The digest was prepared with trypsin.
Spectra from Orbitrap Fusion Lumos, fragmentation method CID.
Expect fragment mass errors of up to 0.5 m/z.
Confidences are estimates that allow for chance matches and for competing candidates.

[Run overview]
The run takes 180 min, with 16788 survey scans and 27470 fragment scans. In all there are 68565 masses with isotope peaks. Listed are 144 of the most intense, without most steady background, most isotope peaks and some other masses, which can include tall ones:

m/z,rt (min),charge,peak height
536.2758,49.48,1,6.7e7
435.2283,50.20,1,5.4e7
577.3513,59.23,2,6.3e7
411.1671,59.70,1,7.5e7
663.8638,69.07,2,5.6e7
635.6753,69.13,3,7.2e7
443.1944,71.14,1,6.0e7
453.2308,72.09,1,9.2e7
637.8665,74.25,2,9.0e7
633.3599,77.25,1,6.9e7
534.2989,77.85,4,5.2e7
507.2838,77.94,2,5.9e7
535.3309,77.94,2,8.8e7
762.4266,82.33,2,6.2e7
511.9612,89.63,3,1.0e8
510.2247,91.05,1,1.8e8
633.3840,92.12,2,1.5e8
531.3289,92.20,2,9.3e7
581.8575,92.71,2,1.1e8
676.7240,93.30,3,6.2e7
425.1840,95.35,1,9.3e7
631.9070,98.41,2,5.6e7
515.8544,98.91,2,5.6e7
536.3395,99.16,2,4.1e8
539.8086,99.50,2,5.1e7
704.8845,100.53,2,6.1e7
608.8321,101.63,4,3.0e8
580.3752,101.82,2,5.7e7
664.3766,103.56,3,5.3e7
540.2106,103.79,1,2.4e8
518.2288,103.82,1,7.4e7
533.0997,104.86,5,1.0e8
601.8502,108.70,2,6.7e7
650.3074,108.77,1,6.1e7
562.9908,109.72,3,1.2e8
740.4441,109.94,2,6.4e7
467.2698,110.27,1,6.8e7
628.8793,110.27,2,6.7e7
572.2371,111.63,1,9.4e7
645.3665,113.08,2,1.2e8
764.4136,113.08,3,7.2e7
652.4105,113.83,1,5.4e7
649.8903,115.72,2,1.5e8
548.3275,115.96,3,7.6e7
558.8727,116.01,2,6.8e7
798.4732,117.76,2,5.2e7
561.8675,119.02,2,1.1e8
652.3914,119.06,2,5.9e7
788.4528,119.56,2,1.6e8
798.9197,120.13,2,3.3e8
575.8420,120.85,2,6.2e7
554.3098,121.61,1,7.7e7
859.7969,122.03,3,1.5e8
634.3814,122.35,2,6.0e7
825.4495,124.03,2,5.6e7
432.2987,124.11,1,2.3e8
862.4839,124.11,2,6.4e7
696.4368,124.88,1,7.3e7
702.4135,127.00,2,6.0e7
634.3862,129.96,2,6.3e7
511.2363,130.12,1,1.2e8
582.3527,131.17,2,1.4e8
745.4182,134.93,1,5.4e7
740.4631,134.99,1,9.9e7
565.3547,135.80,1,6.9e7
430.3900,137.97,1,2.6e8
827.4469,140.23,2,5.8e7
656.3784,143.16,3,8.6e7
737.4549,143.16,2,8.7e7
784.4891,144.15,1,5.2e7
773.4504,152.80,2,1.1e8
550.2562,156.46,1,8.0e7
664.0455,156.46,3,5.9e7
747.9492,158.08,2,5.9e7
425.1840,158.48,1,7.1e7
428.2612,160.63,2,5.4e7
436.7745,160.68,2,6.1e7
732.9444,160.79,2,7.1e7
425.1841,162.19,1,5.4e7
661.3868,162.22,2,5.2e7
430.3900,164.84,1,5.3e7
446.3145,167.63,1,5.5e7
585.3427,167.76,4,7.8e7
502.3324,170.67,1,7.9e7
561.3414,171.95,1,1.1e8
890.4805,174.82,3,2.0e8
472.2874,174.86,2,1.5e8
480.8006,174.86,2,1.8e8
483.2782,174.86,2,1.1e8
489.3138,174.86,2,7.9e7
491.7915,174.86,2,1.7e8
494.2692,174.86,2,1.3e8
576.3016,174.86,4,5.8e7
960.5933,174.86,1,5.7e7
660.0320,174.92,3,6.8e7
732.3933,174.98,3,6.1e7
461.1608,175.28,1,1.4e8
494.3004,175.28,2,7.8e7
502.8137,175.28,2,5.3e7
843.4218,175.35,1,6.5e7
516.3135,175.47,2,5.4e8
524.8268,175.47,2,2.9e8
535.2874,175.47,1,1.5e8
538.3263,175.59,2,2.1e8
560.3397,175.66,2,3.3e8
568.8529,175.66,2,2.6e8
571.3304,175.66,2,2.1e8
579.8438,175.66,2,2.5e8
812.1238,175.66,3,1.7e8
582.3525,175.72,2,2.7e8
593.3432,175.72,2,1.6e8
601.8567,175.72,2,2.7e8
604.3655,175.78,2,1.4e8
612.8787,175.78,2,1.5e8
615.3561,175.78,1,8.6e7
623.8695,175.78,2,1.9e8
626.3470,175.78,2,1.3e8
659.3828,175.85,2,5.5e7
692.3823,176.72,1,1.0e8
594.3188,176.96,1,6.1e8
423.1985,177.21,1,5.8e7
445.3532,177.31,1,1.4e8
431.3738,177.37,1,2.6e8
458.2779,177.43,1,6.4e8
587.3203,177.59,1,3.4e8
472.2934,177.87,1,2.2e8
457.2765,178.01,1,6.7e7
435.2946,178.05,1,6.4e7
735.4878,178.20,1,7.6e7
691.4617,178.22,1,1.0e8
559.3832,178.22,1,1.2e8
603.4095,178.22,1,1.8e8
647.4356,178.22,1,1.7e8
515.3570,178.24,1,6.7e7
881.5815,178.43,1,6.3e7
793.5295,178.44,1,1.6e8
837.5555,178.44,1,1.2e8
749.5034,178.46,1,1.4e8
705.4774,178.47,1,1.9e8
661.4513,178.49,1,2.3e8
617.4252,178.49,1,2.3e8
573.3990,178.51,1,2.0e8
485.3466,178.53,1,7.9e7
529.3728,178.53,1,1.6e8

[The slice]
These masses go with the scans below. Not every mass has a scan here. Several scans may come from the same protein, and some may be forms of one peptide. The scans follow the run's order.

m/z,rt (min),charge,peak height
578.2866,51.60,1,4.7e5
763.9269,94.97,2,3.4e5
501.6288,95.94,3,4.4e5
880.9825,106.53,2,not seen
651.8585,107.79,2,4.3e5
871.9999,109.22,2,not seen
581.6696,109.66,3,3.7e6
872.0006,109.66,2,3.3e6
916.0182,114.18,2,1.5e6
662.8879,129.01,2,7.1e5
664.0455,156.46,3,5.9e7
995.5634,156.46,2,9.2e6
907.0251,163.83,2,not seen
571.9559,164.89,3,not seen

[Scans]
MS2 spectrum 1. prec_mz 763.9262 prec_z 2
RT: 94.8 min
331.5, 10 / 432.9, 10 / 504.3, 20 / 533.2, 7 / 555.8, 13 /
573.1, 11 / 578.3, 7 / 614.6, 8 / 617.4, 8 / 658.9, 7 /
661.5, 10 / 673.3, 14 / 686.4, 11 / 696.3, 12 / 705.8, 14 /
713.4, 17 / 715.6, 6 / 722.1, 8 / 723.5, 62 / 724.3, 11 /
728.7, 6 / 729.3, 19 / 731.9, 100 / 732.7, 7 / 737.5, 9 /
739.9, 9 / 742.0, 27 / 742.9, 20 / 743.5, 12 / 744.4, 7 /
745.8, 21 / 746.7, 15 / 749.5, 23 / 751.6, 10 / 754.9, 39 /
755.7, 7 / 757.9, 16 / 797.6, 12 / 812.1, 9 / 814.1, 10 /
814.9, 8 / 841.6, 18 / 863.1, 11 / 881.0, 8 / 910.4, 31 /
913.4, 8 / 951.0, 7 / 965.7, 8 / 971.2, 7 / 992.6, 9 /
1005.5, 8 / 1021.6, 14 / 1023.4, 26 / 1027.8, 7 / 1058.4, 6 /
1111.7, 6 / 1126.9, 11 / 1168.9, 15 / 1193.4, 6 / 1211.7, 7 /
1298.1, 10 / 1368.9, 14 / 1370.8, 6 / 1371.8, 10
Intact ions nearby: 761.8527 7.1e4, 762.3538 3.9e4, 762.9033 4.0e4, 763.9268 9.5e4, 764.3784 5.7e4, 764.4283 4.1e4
Annotated peaks: 686.4 y7, 913.4 y9, 1111.7 y11, 1168.9 y12, 614.6 b4, 713.4 b5, 841.6 b6, 797.6 y8-NH3, 331.5 a1, 754.9 precursor-H2O^2+
Interpretation: (tmt)-EGPTVQIGGNLGR
Conf.: 90%

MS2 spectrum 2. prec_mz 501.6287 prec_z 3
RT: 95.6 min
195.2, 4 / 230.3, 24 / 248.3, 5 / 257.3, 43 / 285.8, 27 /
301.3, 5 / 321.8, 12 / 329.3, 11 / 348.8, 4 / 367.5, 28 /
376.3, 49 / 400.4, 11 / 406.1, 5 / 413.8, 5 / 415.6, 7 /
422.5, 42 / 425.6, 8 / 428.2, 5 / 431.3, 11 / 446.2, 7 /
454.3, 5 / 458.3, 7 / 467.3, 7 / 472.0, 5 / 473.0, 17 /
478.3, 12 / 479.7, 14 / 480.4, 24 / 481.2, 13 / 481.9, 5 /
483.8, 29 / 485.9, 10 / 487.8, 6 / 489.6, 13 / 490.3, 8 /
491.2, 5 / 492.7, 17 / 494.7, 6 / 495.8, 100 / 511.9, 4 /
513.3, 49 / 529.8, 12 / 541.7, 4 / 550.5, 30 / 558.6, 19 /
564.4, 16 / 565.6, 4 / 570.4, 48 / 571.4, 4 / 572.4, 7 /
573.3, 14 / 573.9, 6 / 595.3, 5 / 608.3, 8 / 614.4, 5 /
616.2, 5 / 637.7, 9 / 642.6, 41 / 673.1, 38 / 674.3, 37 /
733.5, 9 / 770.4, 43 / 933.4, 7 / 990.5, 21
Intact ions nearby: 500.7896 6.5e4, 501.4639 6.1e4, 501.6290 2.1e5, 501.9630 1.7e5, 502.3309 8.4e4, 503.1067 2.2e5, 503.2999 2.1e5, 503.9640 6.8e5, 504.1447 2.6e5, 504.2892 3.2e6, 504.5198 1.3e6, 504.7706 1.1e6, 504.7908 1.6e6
Annotated peaks: 376.3 y1, 570.4 y3, 285.8 y3^2+, 733.5 y4, 367.5 y4^2+, 431.3 y5^2+, 321.8 b4^2+, 770.4 b5, 933.4 b6, 467.3 b6^2+, 564.4 b8^2+, 458.3 b6-H2O^2+, 257.3 y2^2+ or b3^2+, 400.4 b2 or y8-H2O^3+, 513.3 y2 or b3, 990.5 y6 or b7, 571.4 y3 iso1
Interpretation: (tmt)-GILEQYGHK(tmt)
Conf.: 99%

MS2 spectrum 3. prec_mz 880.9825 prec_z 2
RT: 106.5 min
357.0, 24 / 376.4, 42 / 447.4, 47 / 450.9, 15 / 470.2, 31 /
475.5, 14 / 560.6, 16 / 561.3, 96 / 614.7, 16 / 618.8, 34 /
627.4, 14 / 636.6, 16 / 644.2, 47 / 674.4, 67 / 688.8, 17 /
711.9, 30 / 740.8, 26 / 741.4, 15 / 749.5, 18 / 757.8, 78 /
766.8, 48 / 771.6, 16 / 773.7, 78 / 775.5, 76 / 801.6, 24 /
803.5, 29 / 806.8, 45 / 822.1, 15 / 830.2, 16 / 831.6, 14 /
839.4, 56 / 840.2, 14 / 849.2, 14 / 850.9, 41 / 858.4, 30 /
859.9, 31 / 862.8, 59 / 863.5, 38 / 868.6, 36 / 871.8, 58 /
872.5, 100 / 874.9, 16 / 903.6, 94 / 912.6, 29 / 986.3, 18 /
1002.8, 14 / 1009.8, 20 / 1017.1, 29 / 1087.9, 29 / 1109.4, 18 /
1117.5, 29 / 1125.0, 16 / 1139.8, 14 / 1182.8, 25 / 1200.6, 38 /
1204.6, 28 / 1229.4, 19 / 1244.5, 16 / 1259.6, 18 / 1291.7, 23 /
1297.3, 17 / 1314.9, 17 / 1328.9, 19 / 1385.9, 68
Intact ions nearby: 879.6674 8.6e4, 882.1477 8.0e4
Annotated peaks: 376.4 y1, 447.4 y2, 561.3 y3, 674.4 y4, 775.5 y5, 903.6 y6, 1117.5 y8, 1204.6 y9, 1291.7 y10, 766.8 y12^2+, 470.2 b4, 644.2 b6, 858.4 b8, 1200.6 b11, 627.4 b6-NH3, 741.4 b7-H2O, 872.5 precursor-H2O^2+
Interpretation: IDQLSSDVQTLNAK(tmt)
Conf.: 99%

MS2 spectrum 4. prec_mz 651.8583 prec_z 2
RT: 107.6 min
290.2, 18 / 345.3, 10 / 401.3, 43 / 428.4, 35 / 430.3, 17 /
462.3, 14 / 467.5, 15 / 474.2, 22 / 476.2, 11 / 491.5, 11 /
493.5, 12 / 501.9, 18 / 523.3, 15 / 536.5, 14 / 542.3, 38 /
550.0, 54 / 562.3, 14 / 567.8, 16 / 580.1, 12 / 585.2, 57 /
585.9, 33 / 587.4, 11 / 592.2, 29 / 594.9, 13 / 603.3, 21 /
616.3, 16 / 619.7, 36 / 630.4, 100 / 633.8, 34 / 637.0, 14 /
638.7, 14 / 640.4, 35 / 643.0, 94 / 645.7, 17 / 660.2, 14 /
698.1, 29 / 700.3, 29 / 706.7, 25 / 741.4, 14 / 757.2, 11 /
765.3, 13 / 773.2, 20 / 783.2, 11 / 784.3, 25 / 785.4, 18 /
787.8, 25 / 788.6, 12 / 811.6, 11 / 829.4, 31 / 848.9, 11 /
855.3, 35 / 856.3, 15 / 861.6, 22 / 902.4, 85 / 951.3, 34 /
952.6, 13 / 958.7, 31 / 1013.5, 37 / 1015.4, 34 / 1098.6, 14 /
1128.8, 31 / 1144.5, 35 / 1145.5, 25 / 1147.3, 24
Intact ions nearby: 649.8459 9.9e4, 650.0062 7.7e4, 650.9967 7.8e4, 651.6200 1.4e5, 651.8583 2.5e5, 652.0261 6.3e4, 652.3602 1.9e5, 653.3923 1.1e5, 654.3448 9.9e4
Annotated peaks: 401.3 y3, 700.3 y6, 829.4 y7, 958.7 y8, 345.3 b1, 474.2 b2, 603.3 b3, 660.2 b4, 773.2 b5, 902.4 b6, 1015.4 b7, 1128.8 b8, 585.2 b3-H2O, 643.0 precursor-H2O^2+
Interpretation: (tmt)-DEEGLEIIR
Conf.: 99%

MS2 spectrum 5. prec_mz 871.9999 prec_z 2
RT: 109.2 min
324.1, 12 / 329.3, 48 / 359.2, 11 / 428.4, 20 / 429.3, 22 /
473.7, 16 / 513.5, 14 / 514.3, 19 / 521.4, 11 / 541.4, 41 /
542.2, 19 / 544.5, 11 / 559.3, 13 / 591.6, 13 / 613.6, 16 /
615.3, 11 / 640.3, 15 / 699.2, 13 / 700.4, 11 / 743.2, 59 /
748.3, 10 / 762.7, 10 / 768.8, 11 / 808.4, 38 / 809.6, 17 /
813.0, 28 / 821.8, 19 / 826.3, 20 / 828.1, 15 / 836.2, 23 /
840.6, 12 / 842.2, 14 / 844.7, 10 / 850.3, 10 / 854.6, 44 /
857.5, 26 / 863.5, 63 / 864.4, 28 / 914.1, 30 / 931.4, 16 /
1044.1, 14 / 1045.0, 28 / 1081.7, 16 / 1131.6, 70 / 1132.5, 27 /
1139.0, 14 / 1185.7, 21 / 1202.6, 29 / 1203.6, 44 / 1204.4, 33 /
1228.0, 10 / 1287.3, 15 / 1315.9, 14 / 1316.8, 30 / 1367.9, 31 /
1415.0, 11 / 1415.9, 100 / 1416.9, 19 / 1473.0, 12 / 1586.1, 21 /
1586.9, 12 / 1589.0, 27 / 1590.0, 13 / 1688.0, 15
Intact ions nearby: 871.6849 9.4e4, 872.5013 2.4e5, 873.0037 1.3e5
Annotated peaks: 359.2 y3, 559.3 y5, 1131.6 y11, 1202.6 y12, 1315.9 y13, 1415.0 y14, 329.3 b1, 428.4 b2, 541.4 b3, 640.3 y6-H2O, 1185.7 y12-NH3, 1367.9 b12-NH3, 513.5 a3, 542.2 b3 iso1, 1132.5 y11 iso1
Interpretation: (tmt)-VVLASNGSQVTVSPR
Conf.: 99%

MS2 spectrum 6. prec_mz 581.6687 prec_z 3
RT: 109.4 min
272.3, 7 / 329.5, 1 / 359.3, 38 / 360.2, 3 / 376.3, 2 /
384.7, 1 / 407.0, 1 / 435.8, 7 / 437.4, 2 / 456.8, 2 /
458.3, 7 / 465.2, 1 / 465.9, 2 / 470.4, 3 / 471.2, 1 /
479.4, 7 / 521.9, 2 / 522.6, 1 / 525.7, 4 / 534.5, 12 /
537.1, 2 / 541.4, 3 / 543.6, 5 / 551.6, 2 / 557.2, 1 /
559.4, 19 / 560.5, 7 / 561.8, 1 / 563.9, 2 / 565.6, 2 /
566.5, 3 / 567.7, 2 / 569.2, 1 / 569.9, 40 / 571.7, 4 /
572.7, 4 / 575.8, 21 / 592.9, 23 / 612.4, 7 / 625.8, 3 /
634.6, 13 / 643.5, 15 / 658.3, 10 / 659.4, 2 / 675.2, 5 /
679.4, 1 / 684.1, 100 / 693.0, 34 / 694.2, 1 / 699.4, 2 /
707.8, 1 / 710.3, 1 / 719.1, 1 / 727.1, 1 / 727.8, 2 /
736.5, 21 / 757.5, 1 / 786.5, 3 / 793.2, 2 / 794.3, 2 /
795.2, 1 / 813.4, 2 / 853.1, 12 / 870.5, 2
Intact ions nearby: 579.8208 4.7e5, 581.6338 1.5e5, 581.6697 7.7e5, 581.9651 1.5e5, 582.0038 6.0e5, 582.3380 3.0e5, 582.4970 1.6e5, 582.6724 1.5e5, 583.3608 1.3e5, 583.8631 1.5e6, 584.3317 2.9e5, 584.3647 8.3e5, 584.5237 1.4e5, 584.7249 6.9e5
Same neutral mass as scan 5, in a different charge state and at about the same time. The peaks in common include that scan's b3, y3 and y5.
Annotated peaks: 272.3 y2, 359.3 y3, 458.3 y4, 559.4 y5, 786.5 y7, 437.4 y8^2+, 566.5 y11^2+, 541.4 b3, 612.4 b4, 435.8 b7^2+, 479.4 b8^2+, 643.5 b11^2+, 693.0 b12^2+, 736.5 b13^2+, 470.4 b8-H2O^2+, 534.5 b9-H2O^2+, 634.6 b11-H2O^2+, 684.1 b12-H2O^2+, 592.9 b10^2+ or y12-H2O^2+, 658.3 y6 or y13^2+, 575.8 precursor-H2O^3+, 360.2 y3 iso1, 560.5 y5 iso1
Interpretation: (tmt)-VVLASNGSQVTVSPR
Conf.: 99%

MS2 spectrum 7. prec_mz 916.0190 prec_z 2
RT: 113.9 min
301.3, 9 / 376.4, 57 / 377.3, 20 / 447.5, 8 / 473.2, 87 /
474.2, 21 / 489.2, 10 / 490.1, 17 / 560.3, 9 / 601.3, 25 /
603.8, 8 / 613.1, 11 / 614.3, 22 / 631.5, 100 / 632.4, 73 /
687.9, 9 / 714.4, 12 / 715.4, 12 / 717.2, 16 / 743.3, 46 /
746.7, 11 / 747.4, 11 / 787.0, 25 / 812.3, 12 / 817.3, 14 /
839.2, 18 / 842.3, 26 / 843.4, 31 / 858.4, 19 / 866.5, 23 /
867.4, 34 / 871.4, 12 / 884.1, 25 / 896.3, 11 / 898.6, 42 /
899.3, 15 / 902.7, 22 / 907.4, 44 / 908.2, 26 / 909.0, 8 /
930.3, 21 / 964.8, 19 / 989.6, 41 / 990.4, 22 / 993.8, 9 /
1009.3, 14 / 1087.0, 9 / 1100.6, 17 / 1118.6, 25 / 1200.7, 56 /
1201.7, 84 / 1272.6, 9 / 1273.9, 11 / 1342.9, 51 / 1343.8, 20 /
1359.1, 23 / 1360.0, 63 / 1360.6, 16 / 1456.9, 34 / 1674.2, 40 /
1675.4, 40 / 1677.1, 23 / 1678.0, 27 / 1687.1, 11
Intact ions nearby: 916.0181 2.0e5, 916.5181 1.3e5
Annotated peaks: 376.4 y1, 560.3 y3, 631.5 y4, 902.7 y7, 989.6 y8, 301.3 b1, 473.2 b3, 601.3 b4, 714.4 b5, 842.3 b6, 1200.7 b10, 1342.9 b12, 1100.6 y9-NH3, 907.4 precursor-H2O^2+, 377.3 y1 iso1, 474.2 b3 iso1, 990.4 y8 iso1, 1343.8 b12 iso1
Interpretation: (tmt)-AGDQIQSGVDAAIK(tmt)
Conf.: 99%

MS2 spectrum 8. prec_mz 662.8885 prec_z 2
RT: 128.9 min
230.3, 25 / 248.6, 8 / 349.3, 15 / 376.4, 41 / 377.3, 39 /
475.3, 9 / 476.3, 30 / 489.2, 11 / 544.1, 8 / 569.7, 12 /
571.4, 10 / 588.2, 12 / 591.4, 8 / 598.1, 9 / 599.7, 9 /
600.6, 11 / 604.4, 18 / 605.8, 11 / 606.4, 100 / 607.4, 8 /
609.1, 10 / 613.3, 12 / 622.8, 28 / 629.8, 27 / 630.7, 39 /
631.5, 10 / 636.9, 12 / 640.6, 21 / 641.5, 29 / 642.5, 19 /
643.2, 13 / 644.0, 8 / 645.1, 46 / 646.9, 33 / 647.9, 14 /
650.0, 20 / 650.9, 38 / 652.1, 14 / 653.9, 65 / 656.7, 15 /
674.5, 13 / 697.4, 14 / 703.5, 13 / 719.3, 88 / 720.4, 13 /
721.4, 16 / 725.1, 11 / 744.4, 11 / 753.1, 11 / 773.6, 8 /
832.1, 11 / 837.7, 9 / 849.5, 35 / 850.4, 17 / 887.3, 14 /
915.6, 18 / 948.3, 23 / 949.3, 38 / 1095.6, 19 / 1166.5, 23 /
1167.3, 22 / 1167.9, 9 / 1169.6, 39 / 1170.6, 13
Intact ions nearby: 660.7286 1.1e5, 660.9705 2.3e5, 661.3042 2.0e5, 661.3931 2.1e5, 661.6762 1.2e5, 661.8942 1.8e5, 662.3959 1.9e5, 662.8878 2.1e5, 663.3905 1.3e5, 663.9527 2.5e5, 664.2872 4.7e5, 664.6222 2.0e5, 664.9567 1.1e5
Annotated peaks: 376.4 y1, 606.4 y3, 721.4 y4, 849.5 y5, 476.3 b2, 604.4 b3, 719.3 b4, 349.3 a1, 475.3 y2 or y6^2+, 653.9 precursor-H2O^2+, 607.4 y3 iso1, 720.4 b4 iso1
Interpretation: (tmt)-FVQDMVK(tmt)
Conf.: 99%

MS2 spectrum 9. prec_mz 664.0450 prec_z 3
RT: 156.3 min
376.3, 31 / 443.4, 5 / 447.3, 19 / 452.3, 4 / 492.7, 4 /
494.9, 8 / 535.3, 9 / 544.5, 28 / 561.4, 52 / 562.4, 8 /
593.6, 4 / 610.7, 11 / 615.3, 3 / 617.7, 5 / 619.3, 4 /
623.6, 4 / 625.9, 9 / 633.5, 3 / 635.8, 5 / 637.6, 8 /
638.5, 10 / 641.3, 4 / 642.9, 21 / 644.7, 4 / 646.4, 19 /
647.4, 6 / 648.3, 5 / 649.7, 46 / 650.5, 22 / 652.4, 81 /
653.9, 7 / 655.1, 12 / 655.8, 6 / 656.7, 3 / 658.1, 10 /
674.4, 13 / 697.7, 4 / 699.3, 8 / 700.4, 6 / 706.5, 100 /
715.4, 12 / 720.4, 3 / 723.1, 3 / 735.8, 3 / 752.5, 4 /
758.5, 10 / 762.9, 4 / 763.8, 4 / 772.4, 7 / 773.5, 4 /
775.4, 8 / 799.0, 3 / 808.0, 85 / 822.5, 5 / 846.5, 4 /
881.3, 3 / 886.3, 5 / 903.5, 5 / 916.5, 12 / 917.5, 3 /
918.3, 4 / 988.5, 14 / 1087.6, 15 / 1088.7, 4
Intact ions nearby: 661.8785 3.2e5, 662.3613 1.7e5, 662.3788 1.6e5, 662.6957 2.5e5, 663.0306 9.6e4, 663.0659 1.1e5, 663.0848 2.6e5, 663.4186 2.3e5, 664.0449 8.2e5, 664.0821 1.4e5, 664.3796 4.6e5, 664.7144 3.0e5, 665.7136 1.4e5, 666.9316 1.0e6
Compared with scan 3, the neutral mass is about 229.16 Da heavier. Shared peaks include that scan's y1, y2, y3, y4, y5 and y6. Moved by the same mass: that scan's b8 to 1087.6.
Annotated peaks: 376.3 y1, 447.3 y2, 561.4 y3, 674.4 y4, 775.4 y5, 903.5 y6, 452.3 y6^2+, 646.4 y10^2+, 988.5 b7, 494.9 b7^2+, 1087.6 b8, 544.5 b8^2+, 715.4 b11^2+, 772.4 b12^2+, 808.0 b13^2+, 637.6 y10-H2O^2+, 535.3 b8-H2O^2+, 649.7 b10-H2O^2+, 706.5 b11-H2O^2+, 658.1 precursor-H2O^3+, 562.4 y3 iso1, 1088.7 b8 iso1
Interpretation: (tmt)-IDQLSSDVQTLNAK(tmt)
Conf.: 99%

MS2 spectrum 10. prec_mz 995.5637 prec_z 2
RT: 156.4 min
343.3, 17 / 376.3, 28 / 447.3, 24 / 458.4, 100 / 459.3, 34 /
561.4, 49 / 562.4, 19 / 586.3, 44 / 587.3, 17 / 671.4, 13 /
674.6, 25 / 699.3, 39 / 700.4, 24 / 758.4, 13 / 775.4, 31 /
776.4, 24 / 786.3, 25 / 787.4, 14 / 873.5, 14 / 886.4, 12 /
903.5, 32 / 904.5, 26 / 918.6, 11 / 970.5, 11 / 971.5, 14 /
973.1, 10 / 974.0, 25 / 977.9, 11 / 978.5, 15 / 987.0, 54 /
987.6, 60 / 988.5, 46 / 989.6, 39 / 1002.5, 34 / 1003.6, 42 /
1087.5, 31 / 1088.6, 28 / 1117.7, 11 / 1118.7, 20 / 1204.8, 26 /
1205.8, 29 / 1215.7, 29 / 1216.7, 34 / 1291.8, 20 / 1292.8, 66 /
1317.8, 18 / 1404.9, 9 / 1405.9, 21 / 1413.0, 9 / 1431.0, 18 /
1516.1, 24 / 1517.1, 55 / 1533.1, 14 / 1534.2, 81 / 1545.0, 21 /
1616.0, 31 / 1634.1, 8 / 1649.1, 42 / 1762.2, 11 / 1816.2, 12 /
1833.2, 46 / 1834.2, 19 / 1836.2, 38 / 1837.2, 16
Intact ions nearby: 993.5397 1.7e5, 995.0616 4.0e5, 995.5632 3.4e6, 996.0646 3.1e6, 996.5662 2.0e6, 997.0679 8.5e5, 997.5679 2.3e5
Same neutral mass as scan 9, at another charge and at about the same time. Shared peaks include scan 9's b8, y1, y2, y3, y4, y5 and y6.
Annotated peaks: 376.3 y1, 447.3 y2, 561.4 y3, 674.6 y4, 775.4 y5, 903.5 y6, 1002.5 y7, 1117.7 y8, 1204.8 y9, 1291.8 y10, 1404.9 y11, 1533.1 y12, 343.3 b1, 458.4 b2, 586.3 b3, 699.3 b4, 786.3 b5, 873.5 b6, 1087.5 b8, 1215.7 b9, 886.4 y6-NH3, 970.5 b7-H2O, 971.5 b7-NH3, 671.4 a4, 758.4 a5 or y5-NH3, 987.0 precursor-H2O^2+, 459.3 b2 iso1, 562.4 y3 iso1, 587.3 b3 iso1, 787.4 b5 iso1
Interpretation: (tmt)-IDQLSSDVQTLNAK(tmt)
Conf.: 99%

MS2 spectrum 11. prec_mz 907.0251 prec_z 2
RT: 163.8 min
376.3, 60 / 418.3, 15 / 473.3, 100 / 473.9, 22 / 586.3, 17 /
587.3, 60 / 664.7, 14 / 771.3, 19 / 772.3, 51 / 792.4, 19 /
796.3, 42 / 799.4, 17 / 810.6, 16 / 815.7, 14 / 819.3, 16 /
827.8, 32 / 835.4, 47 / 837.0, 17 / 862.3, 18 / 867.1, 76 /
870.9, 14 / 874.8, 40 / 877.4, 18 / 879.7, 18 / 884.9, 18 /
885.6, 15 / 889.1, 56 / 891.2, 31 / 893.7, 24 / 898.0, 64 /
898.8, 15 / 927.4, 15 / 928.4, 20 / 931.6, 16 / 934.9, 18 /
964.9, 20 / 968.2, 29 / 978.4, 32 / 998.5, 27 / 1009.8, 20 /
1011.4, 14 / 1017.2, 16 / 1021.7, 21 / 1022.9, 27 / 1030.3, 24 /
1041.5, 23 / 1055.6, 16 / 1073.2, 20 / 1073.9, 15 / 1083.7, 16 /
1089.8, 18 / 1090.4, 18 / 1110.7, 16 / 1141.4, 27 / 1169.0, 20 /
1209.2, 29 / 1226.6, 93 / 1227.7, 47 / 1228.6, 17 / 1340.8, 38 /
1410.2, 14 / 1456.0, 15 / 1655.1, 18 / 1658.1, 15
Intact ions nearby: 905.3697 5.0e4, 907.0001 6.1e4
Annotated peaks: 376.3 y1, 587.3 y3, 815.7 y5, 928.4 y6, 1041.5 y7, 1227.7 y9, 1340.8 y10, 1456.0 y11, 586.3 b3, 772.3 b5, 885.6 b6, 998.5 b7, 1226.6 b9, 473.3 y2 or b2, 898.0 precursor-H2O^2+, 1228.6 y9 iso1
Interpretation: (tmt)-QDIGEILIDNPK(tmt)
Conf.: 99%

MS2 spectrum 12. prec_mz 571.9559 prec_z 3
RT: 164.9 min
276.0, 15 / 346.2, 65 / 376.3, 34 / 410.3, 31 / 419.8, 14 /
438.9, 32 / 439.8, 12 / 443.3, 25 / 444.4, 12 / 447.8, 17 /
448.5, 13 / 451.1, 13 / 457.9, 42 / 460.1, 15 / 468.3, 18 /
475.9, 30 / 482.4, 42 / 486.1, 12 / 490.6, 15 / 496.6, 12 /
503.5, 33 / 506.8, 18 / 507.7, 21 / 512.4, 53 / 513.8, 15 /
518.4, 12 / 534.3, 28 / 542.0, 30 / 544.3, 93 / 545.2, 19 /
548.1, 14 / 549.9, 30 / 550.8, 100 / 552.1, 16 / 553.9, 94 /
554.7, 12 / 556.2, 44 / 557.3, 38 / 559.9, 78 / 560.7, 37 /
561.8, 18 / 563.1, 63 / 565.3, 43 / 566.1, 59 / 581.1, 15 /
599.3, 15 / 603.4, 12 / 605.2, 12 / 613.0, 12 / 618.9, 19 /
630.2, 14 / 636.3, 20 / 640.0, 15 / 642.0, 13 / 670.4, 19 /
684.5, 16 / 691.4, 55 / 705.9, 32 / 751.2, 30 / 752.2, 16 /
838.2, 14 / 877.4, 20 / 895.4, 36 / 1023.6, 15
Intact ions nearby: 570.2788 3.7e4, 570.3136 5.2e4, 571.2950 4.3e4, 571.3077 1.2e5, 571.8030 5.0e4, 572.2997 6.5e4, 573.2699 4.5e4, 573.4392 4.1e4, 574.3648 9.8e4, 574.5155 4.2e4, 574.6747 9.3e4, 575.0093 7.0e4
Annotated peaks: 451.1 y3, 565.3 y4, 751.2 y5, 376.3 y5^2+, 419.8 y6^2+, 895.4 y7, 448.5 y7^2+, 512.4 y8^2+, 544.3 b3, 691.4 b4, 438.9 b6^2+, 482.4 b7^2+, 705.9 b10^2+, 566.1 precursor-H2O^3+, 545.2 b3 iso1, 752.2 y5 iso1
Interpretation: (tmt)-SNLFQGSWNFER
Conf.: 99%

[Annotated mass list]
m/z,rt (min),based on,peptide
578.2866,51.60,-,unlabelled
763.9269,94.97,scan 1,(tmt)-EGPTVQIGGNLGR
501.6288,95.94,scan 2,(tmt)-GILEQYGHK(tmt)
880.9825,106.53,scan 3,IDQLSSDVQTLNAK(tmt)
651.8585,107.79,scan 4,(tmt)-DEEGLEIIR
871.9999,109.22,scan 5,(tmt)-VVLASNGSQVTVSPR
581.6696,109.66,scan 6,(tmt)-VVLASNGSQVTVSPR
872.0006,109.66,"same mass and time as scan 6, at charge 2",(tmt)-VVLASNGSQVTVSPR
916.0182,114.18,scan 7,(tmt)-AGDQIQSGVDAAIK(tmt)
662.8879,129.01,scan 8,(tmt)-FVQDMVK(tmt)
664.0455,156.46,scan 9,(tmt)-IDQLSSDVQTLNAK(tmt)
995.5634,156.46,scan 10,(tmt)-IDQLSSDVQTLNAK(tmt)
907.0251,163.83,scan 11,(tmt)-QDIGEILIDNPK(tmt)
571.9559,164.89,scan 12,(tmt)-SNLFQGSWNFER